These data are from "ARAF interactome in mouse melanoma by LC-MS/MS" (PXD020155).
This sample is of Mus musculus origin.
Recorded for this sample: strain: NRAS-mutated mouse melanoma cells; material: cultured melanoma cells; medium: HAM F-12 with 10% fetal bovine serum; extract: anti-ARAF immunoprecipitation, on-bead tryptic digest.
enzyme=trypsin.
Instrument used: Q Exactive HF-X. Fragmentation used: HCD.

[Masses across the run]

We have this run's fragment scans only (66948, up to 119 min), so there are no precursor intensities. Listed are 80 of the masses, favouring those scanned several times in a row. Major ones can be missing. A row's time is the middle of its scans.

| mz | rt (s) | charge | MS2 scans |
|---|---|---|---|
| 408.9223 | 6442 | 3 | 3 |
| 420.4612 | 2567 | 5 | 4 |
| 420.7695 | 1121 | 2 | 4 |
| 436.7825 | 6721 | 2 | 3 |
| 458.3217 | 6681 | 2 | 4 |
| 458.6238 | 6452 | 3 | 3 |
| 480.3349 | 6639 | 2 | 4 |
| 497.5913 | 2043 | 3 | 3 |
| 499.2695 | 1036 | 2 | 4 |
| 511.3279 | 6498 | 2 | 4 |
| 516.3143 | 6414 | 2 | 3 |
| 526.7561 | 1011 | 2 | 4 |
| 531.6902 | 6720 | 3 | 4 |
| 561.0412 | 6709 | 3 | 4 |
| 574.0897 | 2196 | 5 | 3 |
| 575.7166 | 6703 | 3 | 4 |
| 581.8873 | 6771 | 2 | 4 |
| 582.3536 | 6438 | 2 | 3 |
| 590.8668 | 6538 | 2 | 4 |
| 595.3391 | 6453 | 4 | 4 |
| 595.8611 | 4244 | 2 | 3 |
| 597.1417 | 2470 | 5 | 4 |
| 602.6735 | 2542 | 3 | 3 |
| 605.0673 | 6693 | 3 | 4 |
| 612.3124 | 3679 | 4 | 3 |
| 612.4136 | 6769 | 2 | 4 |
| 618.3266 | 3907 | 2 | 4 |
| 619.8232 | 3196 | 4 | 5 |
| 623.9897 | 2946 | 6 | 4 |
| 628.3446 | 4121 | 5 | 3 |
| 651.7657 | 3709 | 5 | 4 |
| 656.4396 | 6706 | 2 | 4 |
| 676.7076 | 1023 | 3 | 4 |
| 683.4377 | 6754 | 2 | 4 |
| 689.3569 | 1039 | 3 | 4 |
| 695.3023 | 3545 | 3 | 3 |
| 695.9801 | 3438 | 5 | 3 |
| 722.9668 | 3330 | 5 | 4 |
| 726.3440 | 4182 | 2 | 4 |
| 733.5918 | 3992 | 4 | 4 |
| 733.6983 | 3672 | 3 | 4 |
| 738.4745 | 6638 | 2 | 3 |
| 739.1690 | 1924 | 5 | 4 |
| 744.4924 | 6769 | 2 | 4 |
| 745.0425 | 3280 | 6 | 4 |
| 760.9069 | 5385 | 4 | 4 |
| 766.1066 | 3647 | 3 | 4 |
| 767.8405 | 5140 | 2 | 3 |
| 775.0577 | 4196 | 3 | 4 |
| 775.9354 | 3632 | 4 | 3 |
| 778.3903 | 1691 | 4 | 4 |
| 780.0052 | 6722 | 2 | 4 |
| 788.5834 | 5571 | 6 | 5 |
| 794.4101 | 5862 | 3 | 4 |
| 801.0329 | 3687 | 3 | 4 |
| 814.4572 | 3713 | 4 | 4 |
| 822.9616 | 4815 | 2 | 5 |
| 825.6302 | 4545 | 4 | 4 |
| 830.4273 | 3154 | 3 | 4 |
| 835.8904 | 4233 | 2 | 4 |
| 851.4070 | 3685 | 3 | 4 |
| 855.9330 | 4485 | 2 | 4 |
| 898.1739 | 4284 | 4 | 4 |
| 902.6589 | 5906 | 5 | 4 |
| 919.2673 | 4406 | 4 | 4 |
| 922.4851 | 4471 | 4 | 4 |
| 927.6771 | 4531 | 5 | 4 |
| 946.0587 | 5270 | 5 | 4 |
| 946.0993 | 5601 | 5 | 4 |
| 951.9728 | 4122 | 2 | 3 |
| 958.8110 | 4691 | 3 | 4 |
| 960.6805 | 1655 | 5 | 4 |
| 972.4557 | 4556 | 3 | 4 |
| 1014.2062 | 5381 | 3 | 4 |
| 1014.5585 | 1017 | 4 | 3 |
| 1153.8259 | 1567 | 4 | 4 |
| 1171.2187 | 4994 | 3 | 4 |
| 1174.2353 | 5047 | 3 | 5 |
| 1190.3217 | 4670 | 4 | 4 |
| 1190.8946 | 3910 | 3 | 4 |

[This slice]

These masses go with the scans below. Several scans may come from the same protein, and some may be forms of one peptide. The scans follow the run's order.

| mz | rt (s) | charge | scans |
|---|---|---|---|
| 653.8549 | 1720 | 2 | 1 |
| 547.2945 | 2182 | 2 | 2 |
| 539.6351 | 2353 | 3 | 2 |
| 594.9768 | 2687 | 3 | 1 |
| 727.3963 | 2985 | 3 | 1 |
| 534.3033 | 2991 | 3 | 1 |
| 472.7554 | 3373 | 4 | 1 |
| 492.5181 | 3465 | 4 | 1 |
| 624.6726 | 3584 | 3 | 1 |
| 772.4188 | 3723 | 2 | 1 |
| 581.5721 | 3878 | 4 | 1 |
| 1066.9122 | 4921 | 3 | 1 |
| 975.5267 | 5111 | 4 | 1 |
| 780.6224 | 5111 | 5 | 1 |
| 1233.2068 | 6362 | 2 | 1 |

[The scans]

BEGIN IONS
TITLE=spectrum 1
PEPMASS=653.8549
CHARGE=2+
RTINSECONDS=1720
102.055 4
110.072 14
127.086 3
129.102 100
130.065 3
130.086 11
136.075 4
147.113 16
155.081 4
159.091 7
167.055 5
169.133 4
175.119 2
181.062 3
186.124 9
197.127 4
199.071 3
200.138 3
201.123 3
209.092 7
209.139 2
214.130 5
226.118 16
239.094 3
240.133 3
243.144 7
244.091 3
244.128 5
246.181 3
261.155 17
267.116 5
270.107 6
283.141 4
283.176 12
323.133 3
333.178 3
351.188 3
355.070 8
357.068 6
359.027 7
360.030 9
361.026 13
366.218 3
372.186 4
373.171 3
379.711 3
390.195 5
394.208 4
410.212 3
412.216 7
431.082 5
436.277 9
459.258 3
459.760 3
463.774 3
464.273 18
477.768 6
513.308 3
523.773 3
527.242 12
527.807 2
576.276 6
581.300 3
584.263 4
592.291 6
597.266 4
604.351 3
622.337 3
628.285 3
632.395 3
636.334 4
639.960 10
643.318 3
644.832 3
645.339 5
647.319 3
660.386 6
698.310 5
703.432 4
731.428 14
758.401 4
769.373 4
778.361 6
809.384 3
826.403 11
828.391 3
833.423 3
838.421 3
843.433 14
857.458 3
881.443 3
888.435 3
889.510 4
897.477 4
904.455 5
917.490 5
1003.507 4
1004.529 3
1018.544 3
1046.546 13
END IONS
Explained peaks: 102.055 imm(E), 110.072 imm(H), 129.102 y1-H2O, 130.086 y1-NH3, 147.113 y1, 159.091 imm(W), 214.130 b2, 243.144 y2-H2O, 244.128 y2-NH3, 261.155 y2, 333.178 b3-H2O, 351.188 b3, 366.218 b7²⁺, 372.186 y3-H2O, 373.171 y3-NH3, 390.195 y3, 436.277 a4, 459.258 b8²⁺, 459.760 b8²⁺ 13C, 464.273 b4, 523.773 b9²⁺, 576.276 y4, 632.395 a6, 645.339 prec-NH3²⁺, 647.319 y5, 660.386 b6, 703.432 a7, 731.428 b7, 826.403 y7-NH3, 843.433 y7, 1046.546 b9
Proposed sequence: GRHIPVAWENK
Match confidence: 0.99
Not ruled out: none in contention

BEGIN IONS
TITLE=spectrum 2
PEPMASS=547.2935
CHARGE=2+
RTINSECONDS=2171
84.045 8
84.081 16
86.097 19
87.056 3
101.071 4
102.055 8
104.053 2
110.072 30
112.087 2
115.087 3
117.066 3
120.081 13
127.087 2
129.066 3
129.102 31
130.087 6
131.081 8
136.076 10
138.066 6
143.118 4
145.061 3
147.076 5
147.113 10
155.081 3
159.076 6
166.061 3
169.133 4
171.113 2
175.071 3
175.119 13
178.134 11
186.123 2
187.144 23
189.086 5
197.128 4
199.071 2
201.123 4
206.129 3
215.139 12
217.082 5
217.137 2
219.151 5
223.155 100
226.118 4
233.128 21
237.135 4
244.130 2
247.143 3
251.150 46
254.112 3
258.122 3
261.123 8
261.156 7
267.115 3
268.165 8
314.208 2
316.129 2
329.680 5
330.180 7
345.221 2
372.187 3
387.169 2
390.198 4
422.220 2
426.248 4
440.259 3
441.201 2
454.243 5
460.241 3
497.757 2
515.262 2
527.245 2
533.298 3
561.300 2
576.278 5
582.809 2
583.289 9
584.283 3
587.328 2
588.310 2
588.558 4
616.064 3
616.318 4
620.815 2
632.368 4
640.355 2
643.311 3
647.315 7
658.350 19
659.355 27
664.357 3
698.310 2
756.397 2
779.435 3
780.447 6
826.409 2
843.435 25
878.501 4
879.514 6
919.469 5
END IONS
Compared with scan 1, the neutral mass is about 213.12 Da lighter. The peaks in common include scan 1's y1, y2, y3, y4, y5 and y7. Shifted by that mass: that scan's b4 to 251.150 (b2 here).
Explained peaks: 84.045 imm(E-H2O), 84.081 imm(K-NH3), 86.097 imm(L/I), 87.056 imm(N), 102.055 imm(E), 110.072 imm(H), 129.102 y1-H2O, 130.087 y1-NH3, 147.113 y1, 223.155 a2, 244.130 y2-NH3, 251.150 b2, 261.156 y2, 268.165 int PVA, 372.187 y3-H2O, 390.198 y3, 422.220 y7²⁺, 454.243 int PVAW, 576.278 y4, 583.289 int PVAWE, 647.315 y5, 826.409 y7-NH3, 843.435 y7
Proposed sequence: HIPVAWENK
Match confidence: 0.99
Not ruled out: none in contention

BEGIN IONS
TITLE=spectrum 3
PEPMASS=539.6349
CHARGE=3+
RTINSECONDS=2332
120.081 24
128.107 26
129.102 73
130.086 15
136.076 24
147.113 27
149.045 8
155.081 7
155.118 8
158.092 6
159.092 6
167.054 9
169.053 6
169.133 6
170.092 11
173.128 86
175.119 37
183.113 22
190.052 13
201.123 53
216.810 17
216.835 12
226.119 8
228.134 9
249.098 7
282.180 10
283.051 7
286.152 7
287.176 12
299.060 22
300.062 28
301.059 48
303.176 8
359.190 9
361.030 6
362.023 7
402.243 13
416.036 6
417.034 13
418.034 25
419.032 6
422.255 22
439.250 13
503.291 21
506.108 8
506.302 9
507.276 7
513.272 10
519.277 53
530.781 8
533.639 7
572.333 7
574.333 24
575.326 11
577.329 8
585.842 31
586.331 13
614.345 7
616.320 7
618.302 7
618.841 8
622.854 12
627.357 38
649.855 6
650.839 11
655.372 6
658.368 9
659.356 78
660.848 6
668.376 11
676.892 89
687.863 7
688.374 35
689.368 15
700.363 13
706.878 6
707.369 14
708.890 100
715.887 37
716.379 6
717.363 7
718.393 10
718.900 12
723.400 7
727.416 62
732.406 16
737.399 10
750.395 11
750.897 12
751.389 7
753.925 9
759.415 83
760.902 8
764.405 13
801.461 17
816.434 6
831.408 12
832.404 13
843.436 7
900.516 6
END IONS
Explained peaks: 158.092 y1-NH3, 173.128 a2, 175.119 y1, 183.113 b2-H2O, 201.123 b2, 282.180 b3-H2O, 286.152 y2-NH3, 303.176 y2, 359.190 b6²⁺, 402.243 y3, 503.291 y4, 513.272 b9-H2O²⁺, 533.639 prec-H2O³⁺, 574.333 y5, 577.329 y10-NH3²⁺, 585.842 y10²⁺, 627.357 y11-CH4SO²⁺, 650.839 y11-NH3²⁺, 659.356 y11²⁺, 676.892 y12-CH4SO²⁺, 688.374 y6, 708.890 y12²⁺, 717.363 b6, 727.416 y13-CH4SO²⁺, 750.395 y13-H2O²⁺, 750.897 y13-NH3²⁺, 759.415 y13²⁺, 801.461 y7, 816.434 b7, 900.516 y8
Proposed sequence: VTVM[Oxidation]NRVLNATVQR
Match confidence: 0.99
Not ruled out: none in contention

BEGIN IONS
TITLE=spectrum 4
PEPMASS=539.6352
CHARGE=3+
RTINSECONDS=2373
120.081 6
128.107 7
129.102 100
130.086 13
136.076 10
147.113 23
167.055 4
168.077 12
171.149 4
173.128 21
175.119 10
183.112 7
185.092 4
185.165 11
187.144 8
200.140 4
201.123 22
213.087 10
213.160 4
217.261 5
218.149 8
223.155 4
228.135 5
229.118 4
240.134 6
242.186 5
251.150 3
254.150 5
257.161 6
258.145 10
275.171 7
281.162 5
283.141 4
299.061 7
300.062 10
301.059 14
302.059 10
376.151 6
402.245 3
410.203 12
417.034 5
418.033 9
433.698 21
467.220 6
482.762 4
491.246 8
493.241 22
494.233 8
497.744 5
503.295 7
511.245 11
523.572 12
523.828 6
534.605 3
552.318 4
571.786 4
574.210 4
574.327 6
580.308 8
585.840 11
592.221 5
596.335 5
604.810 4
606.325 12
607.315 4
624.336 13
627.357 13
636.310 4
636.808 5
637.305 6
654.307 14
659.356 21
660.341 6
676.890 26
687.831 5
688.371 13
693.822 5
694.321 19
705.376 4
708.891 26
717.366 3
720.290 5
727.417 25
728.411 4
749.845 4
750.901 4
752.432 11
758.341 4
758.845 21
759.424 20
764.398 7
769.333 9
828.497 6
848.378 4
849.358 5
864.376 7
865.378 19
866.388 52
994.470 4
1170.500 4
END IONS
The same precursor as scan 3. The peaks in common include that scan's y3, y4, y5, y6, y10²⁺, y11²⁺, y12²⁺ and y13²⁺.
Explained peaks: 173.128 a2, 175.119 y1, 183.112 b2-H2O, 201.123 b2, 402.245 y3, 503.295 y4, 574.327 y5, 585.840 y10²⁺, 627.357 y11-CH4SO²⁺, 659.356 y11²⁺, 676.890 y12-CH4SO²⁺, 688.371 y6, 708.891 y12²⁺, 717.366 b6, 727.417 y13-CH4SO²⁺, 750.901 y13-NH3²⁺, 759.424 y13²⁺
Proposed sequence: VTVM[Oxidation]NRVLNATVQR
Match confidence: 0.99
Not ruled out: none in contention

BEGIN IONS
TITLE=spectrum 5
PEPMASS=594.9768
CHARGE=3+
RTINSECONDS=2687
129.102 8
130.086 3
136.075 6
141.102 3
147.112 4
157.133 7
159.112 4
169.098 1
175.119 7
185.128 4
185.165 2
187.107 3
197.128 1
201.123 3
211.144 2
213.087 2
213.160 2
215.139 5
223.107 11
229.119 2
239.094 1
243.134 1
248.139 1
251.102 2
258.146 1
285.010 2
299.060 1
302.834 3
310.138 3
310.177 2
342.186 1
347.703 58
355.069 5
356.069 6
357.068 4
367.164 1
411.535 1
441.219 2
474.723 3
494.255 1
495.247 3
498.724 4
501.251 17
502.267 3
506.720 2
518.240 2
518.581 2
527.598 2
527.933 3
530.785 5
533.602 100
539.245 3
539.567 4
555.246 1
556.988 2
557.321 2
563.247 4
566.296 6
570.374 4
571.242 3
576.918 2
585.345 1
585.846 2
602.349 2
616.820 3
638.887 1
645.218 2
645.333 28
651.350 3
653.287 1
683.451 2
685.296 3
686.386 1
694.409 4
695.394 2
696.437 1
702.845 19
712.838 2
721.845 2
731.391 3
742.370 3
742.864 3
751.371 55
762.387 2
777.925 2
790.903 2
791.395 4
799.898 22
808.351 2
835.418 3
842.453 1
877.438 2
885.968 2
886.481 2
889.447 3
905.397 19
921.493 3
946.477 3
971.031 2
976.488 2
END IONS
Explained peaks: 136.075 imm(Y), 141.102 int AP-CO, 157.133 a2, 169.098 int AP, 175.119 y1, 185.128 b2, 213.087 int PD, 310.138 int PPD, 347.703 y5²⁺, 494.255 b5, 501.251 y14³⁺, 502.267 y8²⁺, 530.785 y9²⁺, 533.602 y15³⁺, 539.245 int PPDGTA, 566.296 y10²⁺, 616.820 y11²⁺, 645.333 y12²⁺, 702.845 y13²⁺, 742.370 y14-H2O²⁺, 742.864 y14-NH3²⁺, 751.371 y14²⁺, 790.903 y15-H2O²⁺, 791.395 y15-NH3²⁺, 799.898 y15²⁺, 835.418 y16²⁺, 877.438 b10, 889.447 y7-NH3
Proposed sequence: IAPPDGTAGPPDSRYIR
Match confidence: 0.99
Not ruled out: none in contention

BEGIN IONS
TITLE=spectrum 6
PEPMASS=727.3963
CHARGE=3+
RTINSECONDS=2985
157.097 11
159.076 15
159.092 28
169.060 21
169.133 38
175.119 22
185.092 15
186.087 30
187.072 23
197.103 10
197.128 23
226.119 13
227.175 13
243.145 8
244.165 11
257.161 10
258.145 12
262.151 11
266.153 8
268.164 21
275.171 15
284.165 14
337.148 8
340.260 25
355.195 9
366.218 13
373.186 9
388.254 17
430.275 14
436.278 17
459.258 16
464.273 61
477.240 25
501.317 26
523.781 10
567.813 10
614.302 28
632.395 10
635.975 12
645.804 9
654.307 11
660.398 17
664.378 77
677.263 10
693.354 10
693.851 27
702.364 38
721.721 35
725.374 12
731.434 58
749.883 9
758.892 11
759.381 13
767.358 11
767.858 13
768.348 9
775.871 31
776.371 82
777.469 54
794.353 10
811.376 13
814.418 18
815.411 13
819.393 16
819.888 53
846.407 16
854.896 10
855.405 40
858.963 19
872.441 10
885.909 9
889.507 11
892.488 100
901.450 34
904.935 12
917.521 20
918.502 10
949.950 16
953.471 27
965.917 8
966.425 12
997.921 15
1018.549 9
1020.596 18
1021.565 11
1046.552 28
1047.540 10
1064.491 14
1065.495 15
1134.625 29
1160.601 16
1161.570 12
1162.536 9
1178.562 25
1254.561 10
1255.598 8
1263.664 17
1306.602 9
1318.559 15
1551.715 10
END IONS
Compared with scan 1, this peptide measures about 873.47 Da heavier. Recurring here: scan 1's b4, b6, b7, b7²⁺, b8²⁺, b9 and b9²⁺. Shifted by that mass: scan 1's y1 to 1020.596 (y9 here), y2 to 1134.625 (y10 here), y3 to 1263.664 (y11 here).
Explained peaks: 159.092 imm(W), 169.133 int PV-CO, 175.119 y1, 197.103 b2-NH3, 197.128 int PV, 243.145 int NK, 268.164 int PVA, 366.218 b7²⁺, 430.275 y4, 436.278 a4, 459.258 b8²⁺, 464.273 b4, 501.317 y5, 523.781 b9²⁺, 567.813 y10²⁺, 632.395 a6, 660.398 b6, 664.378 y6, 693.354 b12-H2O²⁺, 693.851 b12-NH3²⁺, 702.364 b12²⁺, 721.721 prec-NH3³⁺, 725.374 y12²⁺, 731.434 b7, 758.892 b13²⁺, 777.469 y7, 858.963 y15²⁺, 892.488 y8, 917.521 b8, 1020.596 y9, 1046.552 b9, 1134.625 y10, 1160.601 b10, 1263.664 y11
Proposed sequence: GRHIPVAWENKDIYAAAIR
Match confidence: 0.99
Not ruled out: none in contention
Probable second peptide in the scan: GESPVASPFQNYSSIHSQSR/3 at m/z 726.68, with 187.072 b2, 262.151 y2, 477.240 y4, 614.302 y5, 814.418 y7, 901.450 y8, 1178.562 y10

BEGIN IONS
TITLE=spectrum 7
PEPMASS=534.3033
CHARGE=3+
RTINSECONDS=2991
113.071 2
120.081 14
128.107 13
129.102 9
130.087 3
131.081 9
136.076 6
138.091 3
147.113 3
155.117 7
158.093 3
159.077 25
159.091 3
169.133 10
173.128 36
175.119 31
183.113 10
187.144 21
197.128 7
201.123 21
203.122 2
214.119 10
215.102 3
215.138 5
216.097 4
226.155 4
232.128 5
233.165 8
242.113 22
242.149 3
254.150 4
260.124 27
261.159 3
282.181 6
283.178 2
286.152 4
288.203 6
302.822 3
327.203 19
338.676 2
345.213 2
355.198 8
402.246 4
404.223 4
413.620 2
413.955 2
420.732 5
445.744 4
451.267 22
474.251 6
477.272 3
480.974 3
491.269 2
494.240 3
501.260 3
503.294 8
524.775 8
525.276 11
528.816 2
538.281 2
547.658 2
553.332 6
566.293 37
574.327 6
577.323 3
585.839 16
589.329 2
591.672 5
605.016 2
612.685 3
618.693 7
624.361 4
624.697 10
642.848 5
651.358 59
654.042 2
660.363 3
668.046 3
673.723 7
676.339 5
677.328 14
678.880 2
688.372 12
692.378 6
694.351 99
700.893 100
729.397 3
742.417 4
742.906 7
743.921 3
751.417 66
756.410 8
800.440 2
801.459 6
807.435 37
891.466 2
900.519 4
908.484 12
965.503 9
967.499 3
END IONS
Relative to scan 3, the neutral mass is about 15.99 Da lighter. Recurring here: scan 3's y1, y3, y4, y5, y6, y7, y8 and y10²⁺. Shifted by that mass, divided by the ion's charge: scan 3's b7 to 800.440, y11²⁺ to 651.358, y12²⁺ to 700.893, y13²⁺ to 751.417.
Explained peaks: 158.093 y1-NH3, 173.128 a2, 175.119 y1, 183.113 b2-H2O, 201.123 b2, 282.181 b3-H2O, 286.152 y2-NH3, 327.203 int VLN, 402.246 y3, 501.260 int VMNR, 503.294 y4, 528.816 y9²⁺, 574.327 y5, 577.323 y10-NH3²⁺, 585.839 y10²⁺, 642.848 y11-NH3²⁺, 651.358 y11²⁺, 688.372 y6, 692.378 y12-NH3²⁺, 700.893 y12²⁺, 742.417 y13-H2O²⁺, 742.906 y13-NH3²⁺, 751.417 y13²⁺, 800.440 b7, 801.459 y7, 900.519 y8
Proposed sequence: VTVMNRVLNATVQR
Match confidence: 0.99
Not ruled out: none in contention
Probable second peptide in the scan: TGTIQDYIR/2 at m/z 533.78, with 159.077 b2, 260.124 b3, 288.203 y2, 451.267 y3, 566.293 y4, 694.351 y5, 807.435 y6, 908.484 y7, 965.503 y8

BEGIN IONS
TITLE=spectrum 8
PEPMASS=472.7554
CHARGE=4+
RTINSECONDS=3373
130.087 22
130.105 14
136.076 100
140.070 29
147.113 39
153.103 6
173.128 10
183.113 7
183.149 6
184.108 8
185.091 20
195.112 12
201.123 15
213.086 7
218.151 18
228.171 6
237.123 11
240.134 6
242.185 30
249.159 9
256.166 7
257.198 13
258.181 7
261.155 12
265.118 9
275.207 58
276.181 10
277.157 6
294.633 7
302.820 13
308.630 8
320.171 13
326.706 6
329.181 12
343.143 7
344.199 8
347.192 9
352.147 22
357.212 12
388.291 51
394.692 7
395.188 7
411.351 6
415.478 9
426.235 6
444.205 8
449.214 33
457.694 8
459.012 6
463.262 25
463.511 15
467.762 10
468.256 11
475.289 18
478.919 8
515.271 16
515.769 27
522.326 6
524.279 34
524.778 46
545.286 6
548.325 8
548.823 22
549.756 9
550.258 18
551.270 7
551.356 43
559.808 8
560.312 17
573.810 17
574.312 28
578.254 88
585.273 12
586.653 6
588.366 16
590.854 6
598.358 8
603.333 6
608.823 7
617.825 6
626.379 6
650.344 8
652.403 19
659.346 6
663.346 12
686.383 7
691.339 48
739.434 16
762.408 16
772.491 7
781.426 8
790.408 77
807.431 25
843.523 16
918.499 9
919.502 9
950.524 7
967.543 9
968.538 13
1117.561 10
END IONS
Explained peaks: 130.087 y1-NH3, 136.076 imm(Y), 147.113 y1, 201.123 y2-NH3, 213.086 b2-NH3, 218.151 y2, 256.166 int IAA, 329.181 y3-H2O, 347.192 y3, 415.478 y15⁴⁺, 457.694 b8-H2O²⁺, 468.256 prec-H2O⁴⁺, 475.289 y4, 522.326 y10²⁺, 549.756 b10-H2O²⁺, 550.258 b10-NH3²⁺, 585.273 b11-H2O²⁺, 588.366 y5, 590.854 y11²⁺, 626.379 y12²⁺, 762.408 b14-H2O²⁺, 772.491 y7, 781.426 y14²⁺, 843.523 y8
Proposed sequence: QTPM[Oxidation]YAHSIAALLKEAK
Match confidence: 0.99
Not ruled out: none in contention

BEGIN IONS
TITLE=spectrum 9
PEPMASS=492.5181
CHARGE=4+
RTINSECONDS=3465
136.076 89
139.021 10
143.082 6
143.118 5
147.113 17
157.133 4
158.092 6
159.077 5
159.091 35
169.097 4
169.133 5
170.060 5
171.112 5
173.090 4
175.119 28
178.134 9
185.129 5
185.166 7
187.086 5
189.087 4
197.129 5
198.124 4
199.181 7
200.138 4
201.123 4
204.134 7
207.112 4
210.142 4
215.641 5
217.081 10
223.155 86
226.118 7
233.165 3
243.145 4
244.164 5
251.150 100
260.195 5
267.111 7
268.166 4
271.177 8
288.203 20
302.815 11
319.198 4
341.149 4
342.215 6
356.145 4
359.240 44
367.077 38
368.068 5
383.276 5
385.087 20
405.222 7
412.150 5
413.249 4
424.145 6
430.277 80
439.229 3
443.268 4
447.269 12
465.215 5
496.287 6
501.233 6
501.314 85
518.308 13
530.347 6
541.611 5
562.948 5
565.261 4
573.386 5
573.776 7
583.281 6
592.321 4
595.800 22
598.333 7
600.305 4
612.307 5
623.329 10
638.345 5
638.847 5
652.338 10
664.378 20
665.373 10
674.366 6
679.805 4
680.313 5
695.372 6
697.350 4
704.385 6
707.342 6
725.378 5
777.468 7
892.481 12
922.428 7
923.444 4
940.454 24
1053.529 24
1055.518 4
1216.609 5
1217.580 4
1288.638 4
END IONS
Compared with scan 6, this peptide measures about 213.12 Da lighter. The peaks in common include that scan's y1, y4, y5, y6, y7, y8 and y12²⁺. Moved by the same mass, divided by the ion's charge: scan 6's b4 to 251.150 (b2 here), b6 to 447.269 (b4 here), b7 to 518.308 (b5 here), b8 to 704.385 (b6 here), b12²⁺ to 595.800 (b10²⁺ here).
Explained peaks: 136.076 imm(Y), 143.082 int AA, 143.118 int VA-CO, 157.133 int AI-CO, 158.092 y1-NH3, 159.091 imm(W), 169.133 int PV-CO, 171.112 int VA, 175.119 y1, 185.129 int AI, 197.129 int PV, 215.641 y4²⁺, 223.155 a2, 243.145 int NK, 251.150 b2, 268.166 int PVA, 271.177 y2-NH3, 288.203 y2, 342.215 y3-NH3, 359.240 y3, 413.249 y4-NH3, 430.277 y4, 447.269 b4, 501.314 y5, 518.308 b5, 595.800 b10²⁺, 623.329 y11-H2O²⁺, 652.338 b11²⁺, 664.378 y6, 704.385 b6, 725.378 y12²⁺, 777.468 y7, 892.481 y8
Proposed sequence: HIPVAWENKDIYAAAIR
Match confidence: 0.99
Not ruled out: none in contention

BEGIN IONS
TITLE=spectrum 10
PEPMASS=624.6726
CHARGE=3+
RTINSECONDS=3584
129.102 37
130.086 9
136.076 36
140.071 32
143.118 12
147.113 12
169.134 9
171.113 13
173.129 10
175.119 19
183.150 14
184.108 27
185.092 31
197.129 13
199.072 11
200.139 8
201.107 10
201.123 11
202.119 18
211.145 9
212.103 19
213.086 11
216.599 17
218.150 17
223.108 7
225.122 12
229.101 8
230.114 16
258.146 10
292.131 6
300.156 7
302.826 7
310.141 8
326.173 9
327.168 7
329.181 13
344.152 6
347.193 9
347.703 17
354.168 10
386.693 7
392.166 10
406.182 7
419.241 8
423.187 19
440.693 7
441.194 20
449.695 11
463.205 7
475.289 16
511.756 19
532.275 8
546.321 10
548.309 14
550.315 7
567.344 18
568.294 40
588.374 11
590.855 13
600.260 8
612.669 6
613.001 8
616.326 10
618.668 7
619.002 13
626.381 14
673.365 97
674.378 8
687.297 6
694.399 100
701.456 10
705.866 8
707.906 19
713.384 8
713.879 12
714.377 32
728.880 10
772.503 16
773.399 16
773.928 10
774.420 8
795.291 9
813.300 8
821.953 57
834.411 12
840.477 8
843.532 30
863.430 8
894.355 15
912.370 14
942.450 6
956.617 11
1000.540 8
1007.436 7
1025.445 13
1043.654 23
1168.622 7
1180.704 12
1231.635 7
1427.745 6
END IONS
Relative to scan 8, this peptide measures about 16.00 Da lighter. Shared peaks include scan 8's y2, y3, y4, y5, y7, y8, y11²⁺ and y12²⁺.
Explained peaks: 129.102 y1-H2O, 130.086 y1-NH3, 136.076 imm(Y), 147.113 y1, 200.139 y2-H2O, 201.123 y2-NH3, 202.119 a2, 212.103 b2-H2O, 213.086 b2-NH3, 218.150 y2, 230.114 b2, 310.141 b3-NH3, 327.168 b3, 329.181 y3-H2O, 347.193 y3, 392.166 int PMY, 406.182 b7-H2O²⁺, 449.695 b8-H2O²⁺, 463.205 int PMYA, 475.289 y4, 548.309 y15³⁺, 588.374 y5, 590.855 y11²⁺, 600.260 int PMYAH, 618.668 prec-H2O³⁺, 619.002 prec-NH3³⁺, 626.381 y12²⁺, 687.297 int PMYAHS, 701.456 y6, 707.906 y13²⁺, 772.503 y7, 821.953 y15²⁺, 843.532 y8, 956.617 y9, 1043.654 y10, 1180.704 y11
Proposed sequence: QTPMYAHSIAALLKEAK
Match confidence: 0.99
Not ruled out: none in contention

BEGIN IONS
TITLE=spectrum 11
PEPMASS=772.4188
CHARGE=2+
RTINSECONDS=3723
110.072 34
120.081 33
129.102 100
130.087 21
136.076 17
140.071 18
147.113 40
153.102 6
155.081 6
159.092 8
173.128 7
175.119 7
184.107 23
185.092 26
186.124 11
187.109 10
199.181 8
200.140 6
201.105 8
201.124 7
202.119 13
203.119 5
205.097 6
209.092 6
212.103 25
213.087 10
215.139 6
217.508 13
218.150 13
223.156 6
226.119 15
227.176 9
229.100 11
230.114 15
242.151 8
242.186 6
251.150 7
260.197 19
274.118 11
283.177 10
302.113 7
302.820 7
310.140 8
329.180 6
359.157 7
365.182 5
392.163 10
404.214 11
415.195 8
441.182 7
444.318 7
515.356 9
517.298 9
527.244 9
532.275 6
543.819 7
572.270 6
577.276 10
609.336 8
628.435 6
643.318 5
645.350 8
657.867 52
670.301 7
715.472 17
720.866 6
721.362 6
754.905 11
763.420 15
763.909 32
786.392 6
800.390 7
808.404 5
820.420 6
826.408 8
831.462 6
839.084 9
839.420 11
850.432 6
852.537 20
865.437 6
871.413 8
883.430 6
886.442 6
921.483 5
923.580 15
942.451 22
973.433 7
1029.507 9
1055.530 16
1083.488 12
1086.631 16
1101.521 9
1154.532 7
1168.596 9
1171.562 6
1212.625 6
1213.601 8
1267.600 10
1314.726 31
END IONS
Against scan 10, this peptide measures about 328.17 Da lighter. Shared peaks include scan 10's b2 and y1. Shifted by that mass: scan 10's y5 to 260.197 (y2 here), y8 to 515.356 (y5 here), y9 to 628.435 (y6 here), y10 to 715.472 (y7 here), y11 to 852.537 (y8 here).
Explained peaks: 110.072 imm(H), 129.102 y1-H2O, 130.087 y1-NH3, 136.076 imm(Y), 147.113 y1, 173.128 int SI-CO, 199.181 int LL-CO, 201.105 int PM-CO, 201.124 int SI, 202.119 a2, 212.103 b2-H2O, 213.087 b2-NH3, 227.176 int LL, 229.100 int PM, 230.114 b2, 242.186 y2-H2O, 260.197 y2, 310.140 b3-NH3, 392.163 int PMY, 441.182 b4-NH3, 444.318 y4, 515.356 y5, 543.819 y10²⁺, 577.276 b11-H2O²⁺, 609.336 y11²⁺, 628.435 y6, 657.867 y12²⁺, 715.472 y7, 763.420 prec-H2O²⁺, 763.909 prec-NH3²⁺, 852.537 y8, 1083.488 b10-NH3, 1086.631 y10, 1154.532 b11-NH3, 1171.562 b11, 1314.726 y12
Proposed sequence: QTPMYAHSIAALLK
Match confidence: 0.99
Not ruled out: none in contention

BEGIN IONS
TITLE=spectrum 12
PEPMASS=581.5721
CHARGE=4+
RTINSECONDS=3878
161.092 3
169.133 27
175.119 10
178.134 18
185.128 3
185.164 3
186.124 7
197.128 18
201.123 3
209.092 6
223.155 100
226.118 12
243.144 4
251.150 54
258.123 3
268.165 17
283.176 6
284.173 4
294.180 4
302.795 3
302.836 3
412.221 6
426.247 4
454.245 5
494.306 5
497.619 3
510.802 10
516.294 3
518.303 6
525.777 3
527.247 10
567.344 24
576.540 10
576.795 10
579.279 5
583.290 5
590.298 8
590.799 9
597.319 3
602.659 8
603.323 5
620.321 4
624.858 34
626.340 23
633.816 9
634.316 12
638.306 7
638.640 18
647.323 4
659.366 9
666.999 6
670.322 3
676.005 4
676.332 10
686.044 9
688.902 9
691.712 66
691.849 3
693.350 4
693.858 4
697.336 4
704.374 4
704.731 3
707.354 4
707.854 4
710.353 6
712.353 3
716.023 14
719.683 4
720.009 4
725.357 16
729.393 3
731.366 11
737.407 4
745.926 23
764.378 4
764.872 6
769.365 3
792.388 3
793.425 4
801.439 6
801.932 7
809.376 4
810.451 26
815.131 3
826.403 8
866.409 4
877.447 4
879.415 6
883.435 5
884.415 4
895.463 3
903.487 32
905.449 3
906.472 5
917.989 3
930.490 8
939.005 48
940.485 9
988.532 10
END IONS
Relative to scan 9, the neutral mass is about 356.22 Da heavier. Shared peaks include scan 9's b2, b5 and y1. Moved by the same mass, divided by the ion's charge: that scan's y12²⁺ to 903.487 (y15²⁺ here).
Explained peaks: 169.133 int PV-CO, 175.119 y1, 185.128 int AI, 197.128 int PV, 201.123 int SL, 223.155 a2, 243.144 int NK, 251.150 b2, 258.123 int AW, 268.165 int PVA, 454.245 int PVAW, 497.619 y13³⁺, 510.802 y9²⁺, 518.303 b5, 567.344 y10²⁺, 583.290 int PVAWE, 602.659 y15³⁺, 624.858 y11²⁺, 626.340 y16³⁺, 659.366 y17³⁺, 688.902 y12²⁺, 691.712 y18³⁺, 725.357 b12-NH3²⁺, 737.407 y13-NH3²⁺, 745.926 y13²⁺, 801.439 y14-H2O²⁺, 801.932 y14-NH3²⁺, 810.451 y14²⁺, 903.487 y15²⁺, 930.490 y16-NH3²⁺, 939.005 y16²⁺, 988.532 y17²⁺
Proposed sequence: HIPVAWENKDIYAAAIRSLR
Match confidence: 0.99
Not ruled out: none in contention

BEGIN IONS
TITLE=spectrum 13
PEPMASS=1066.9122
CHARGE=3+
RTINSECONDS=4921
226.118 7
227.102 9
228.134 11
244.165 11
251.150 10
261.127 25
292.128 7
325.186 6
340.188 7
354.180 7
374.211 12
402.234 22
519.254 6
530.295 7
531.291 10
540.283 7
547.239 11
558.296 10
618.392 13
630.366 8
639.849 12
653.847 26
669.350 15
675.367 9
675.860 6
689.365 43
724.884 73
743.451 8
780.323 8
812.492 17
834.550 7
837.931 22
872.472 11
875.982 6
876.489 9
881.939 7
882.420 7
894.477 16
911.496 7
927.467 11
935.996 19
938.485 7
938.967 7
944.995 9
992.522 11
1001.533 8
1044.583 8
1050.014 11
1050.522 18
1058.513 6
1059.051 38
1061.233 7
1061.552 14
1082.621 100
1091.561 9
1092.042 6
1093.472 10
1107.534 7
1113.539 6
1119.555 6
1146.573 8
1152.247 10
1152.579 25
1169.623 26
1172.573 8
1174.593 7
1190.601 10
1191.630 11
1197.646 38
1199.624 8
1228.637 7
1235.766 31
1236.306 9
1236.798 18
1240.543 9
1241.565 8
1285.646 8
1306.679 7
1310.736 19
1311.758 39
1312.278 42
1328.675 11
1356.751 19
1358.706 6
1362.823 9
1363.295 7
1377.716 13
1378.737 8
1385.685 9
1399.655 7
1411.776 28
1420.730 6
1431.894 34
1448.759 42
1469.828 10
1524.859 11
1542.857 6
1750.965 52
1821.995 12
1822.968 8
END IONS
Explained peaks: 227.102 int PE, 228.134 int LN, 340.188 int PEI, 531.291 y5, 630.366 y6, 653.847 b12²⁺, 689.365 b13²⁺, 724.884 b14²⁺, 743.451 y7, 837.931 b16²⁺, 872.472 y8, 875.982 y16²⁺, 876.489 y16²⁺ 13C, 894.477 b17²⁺, 911.496 y17²⁺, 935.996 b18-H2O²⁺, 944.995 b18²⁺, 992.522 b19-H2O²⁺, 1001.533 b19²⁺, 1050.522 b20-NH3²⁺, 1059.051 b20²⁺, 1061.233 prec-NH3³⁺, 1082.621 y10, 1169.623 b11, 1197.646 y11, 1228.637 b23²⁺, 1306.679 b12, 1310.736 y12, 1377.716 b13, 1411.776 y13, 1448.759 b14, 1524.859 y14, 1750.965 y16, 1821.995 y17
Proposed sequence: VLNATVQRTADHAAPEITLDPLEIVGGEIR
Match confidence: 0.90
Not ruled out: none in contention

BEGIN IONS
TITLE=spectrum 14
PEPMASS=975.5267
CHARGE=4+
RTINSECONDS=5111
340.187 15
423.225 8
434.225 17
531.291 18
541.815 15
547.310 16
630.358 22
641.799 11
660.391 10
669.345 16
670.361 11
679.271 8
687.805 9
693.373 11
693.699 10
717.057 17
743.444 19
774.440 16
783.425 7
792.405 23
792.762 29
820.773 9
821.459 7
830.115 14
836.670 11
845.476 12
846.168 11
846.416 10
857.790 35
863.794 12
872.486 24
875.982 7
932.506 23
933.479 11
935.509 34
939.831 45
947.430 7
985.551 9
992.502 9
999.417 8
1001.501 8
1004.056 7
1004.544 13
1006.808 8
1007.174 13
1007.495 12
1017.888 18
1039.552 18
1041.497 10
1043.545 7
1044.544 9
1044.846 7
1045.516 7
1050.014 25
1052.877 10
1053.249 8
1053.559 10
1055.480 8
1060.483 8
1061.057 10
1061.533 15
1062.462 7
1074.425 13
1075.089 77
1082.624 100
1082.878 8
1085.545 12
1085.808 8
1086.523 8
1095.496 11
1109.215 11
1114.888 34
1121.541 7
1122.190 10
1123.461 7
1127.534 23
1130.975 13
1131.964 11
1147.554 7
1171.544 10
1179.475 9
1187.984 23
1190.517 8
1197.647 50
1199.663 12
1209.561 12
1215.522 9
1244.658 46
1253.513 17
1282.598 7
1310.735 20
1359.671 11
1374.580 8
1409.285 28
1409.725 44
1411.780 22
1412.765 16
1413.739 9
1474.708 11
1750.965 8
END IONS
Against scan 13, the neutral mass is about 700.36 Da heavier. Shared peaks include that scan's y7, y8, y10, y11, y12, y13, y16 and y16²⁺. Shifted by that mass, divided by the ion's charge: that scan's b13²⁺ to 1039.552 (b19²⁺ here), b14²⁺ to 1075.089 (b20²⁺ here), b17²⁺ to 1244.658 (b23²⁺ here).
Explained peaks: 340.187 int PEI, 531.291 y5, 541.815 y10²⁺, 630.358 y6, 669.345 int PEITLD, 693.373 b19³⁺, 717.057 b20³⁺, 743.444 y7, 783.425 b7-NH3, 792.405 b22³⁺, 830.115 b23³⁺, 863.794 b24³⁺, 872.486 y8, 875.982 y16²⁺, 935.509 b17²⁺, 939.831 b26³⁺, 1039.552 b19²⁺, 1052.877 b29³⁺, 1075.089 b20²⁺, 1082.624 y10, 1197.647 y11, 1199.663 b11, 1244.658 b23²⁺, 1310.735 y12, 1411.780 y13, 1750.965 y16
Proposed sequence: VTVMNRVLNATVQRTADHAAPEITLDPLEIVGGEIR
Match confidence: 0.90
Not ruled out: none in contention

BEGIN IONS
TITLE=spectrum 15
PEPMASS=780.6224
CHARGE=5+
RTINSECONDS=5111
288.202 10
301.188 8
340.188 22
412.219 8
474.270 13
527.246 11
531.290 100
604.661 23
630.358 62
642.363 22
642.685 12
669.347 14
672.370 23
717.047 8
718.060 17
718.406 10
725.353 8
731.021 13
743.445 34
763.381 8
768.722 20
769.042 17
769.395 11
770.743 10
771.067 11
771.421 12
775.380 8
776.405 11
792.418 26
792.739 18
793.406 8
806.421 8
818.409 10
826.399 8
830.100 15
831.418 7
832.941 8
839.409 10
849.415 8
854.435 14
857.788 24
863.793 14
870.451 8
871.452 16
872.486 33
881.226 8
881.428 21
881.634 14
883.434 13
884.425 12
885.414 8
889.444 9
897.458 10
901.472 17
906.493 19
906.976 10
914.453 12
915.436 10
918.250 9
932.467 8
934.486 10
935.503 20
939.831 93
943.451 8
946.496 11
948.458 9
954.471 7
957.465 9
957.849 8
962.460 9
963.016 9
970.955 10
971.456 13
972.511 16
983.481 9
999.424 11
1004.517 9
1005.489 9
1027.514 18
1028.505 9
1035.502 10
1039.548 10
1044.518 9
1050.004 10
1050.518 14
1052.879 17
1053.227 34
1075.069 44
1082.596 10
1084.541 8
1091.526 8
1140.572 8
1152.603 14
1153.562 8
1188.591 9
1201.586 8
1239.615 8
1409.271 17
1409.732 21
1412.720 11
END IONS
The same neutral mass as scan 14, at another charge and at about the same time. Shared peaks include that scan's b23³⁺, b24³⁺, b26³⁺, b29³⁺, y5, y6, y7 and y8.
Explained peaks: 288.202 y2, 340.188 int PEI, 474.270 y4, 531.290 y5, 630.358 y6, 669.347 int PEITLD, 717.047 b20³⁺, 743.445 y7, 792.418 b22³⁺, 830.100 b23³⁺, 863.793 b24³⁺, 872.486 y8, 901.472 b25³⁺, 934.486 y26³⁺, 935.503 b17²⁺, 939.831 b26³⁺, 1039.548 b19²⁺, 1052.879 b29³⁺, 1075.069 b20²⁺
Proposed sequence: VTVMNRVLNATVQRTADHAAPEITLDPLEIVGGEIR
Match confidence: 0.90
Not ruled out: none in contention

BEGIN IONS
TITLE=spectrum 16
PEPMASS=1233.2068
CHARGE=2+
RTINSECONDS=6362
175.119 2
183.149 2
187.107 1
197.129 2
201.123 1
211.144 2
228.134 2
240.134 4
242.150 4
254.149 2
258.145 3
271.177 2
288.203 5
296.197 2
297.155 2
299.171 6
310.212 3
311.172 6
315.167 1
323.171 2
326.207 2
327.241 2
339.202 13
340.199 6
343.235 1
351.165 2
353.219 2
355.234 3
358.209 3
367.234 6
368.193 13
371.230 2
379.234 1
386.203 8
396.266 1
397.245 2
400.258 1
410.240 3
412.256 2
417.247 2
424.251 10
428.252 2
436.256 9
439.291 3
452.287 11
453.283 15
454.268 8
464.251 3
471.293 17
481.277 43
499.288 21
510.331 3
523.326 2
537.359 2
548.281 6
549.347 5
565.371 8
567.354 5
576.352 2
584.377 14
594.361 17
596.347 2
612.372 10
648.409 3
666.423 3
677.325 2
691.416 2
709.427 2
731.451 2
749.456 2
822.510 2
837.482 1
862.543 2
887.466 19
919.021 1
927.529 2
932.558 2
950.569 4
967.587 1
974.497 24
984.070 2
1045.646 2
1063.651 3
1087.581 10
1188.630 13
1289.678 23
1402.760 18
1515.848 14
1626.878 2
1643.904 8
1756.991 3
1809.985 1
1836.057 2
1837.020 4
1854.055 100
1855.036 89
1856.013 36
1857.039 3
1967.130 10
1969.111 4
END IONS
Explained peaks: 175.119 y1, 183.149 int IP-CO, 201.123 int SI, 211.144 int IP, 228.134 int GLG, 240.134 int LGS-H2O, 242.150 b3, 258.145 int LGS, 271.177 y2-NH3, 288.203 y2, 299.171 b4, 315.167 int GLGS, 339.202 int PLQ, 355.234 int LQL, 358.209 a5, 368.193 b5-H2O, 371.230 int LGSI, 386.203 b5, 417.247 y3, 452.287 int IPLQ, 471.293 a6, 481.277 b6-H2O, 499.288 b6, 548.281 y4, 565.371 int PLQLL, 584.377 a7, 594.361 b7-H2O, 612.372 b7, 666.423 int PLQLLT, 677.325 y5, 691.416 b8-H2O, 709.427 b8, 822.510 b9, 887.466 y7, 927.529 y16²⁺, 932.558 b10-H2O, 950.569 b10, 974.497 y8, 984.070 y17²⁺, 1045.646 b11-H2O, 1063.651 b11, 1087.581 y9, 1188.630 y10, 1289.678 y11, 1402.760 y12, 1515.848 y13, 1626.878 y14-NH3, 1643.904 y14, 1756.991 y15, 1837.020 y16-NH3, 1854.055 y16, 1967.130 y17
Proposed sequence: AGLGSIIPLQLLTTLSPLEMELR
Match confidence: 0.99
Not ruled out: none in contention

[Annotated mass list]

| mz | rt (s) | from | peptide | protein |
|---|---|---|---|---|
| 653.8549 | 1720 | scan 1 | GRHIPVAWENK | Hectd4 |
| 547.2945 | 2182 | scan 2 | HIPVAWENK | Hectd4 |
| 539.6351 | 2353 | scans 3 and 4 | VTVM[Oxidation]NRVLNATVQR | Hectd4 |
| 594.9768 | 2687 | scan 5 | IAPPDGTAGPPDSRYIR | Hectd4 |
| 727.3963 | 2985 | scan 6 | GRHIPVAWENKDIYAAAIR | Hectd4 |
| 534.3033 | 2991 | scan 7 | VTVMNRVLNATVQR | Hectd4 |
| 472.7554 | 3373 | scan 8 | QTPM[Oxidation]YAHSIAALLKEAK | Hectd4 |
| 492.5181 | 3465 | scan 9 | HIPVAWENKDIYAAAIR | Hectd4 |
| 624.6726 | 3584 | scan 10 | QTPMYAHSIAALLKEAK | Hectd4 |
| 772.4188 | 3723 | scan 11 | QTPMYAHSIAALLK | Hectd4 |
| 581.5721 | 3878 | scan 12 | HIPVAWENKDIYAAAIRSLR | Hectd4 |
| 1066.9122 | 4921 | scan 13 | VLNATVQRTADHAAPEITLDPLEIVGGEIR | Hectd4 |
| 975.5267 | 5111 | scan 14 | VTVMNRVLNATVQRTADHAAPEITLDPLEIVGGEIR | Hectd4 |
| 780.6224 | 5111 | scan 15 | VTVMNRVLNATVQRTADHAAPEITLDPLEIVGGEIR | Hectd4 |
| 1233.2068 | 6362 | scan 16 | AGLGSIIPLQLLTTLSPLEMELR | Hectd4 |

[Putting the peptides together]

- Scans 1, 2, 3, 4, 5, 6, 7, 8, 9, 10, 11, 12, 13, 14, 15 and 16: 12 peptides of HECT domain E3 ubiquitin protein ligase 4 (Hectd4, E9Q2E4). These scans cover residues 3962-3978, 3987-4022, 4228-4249, 4264-4286 and 4366-4382 of its 4418 residues.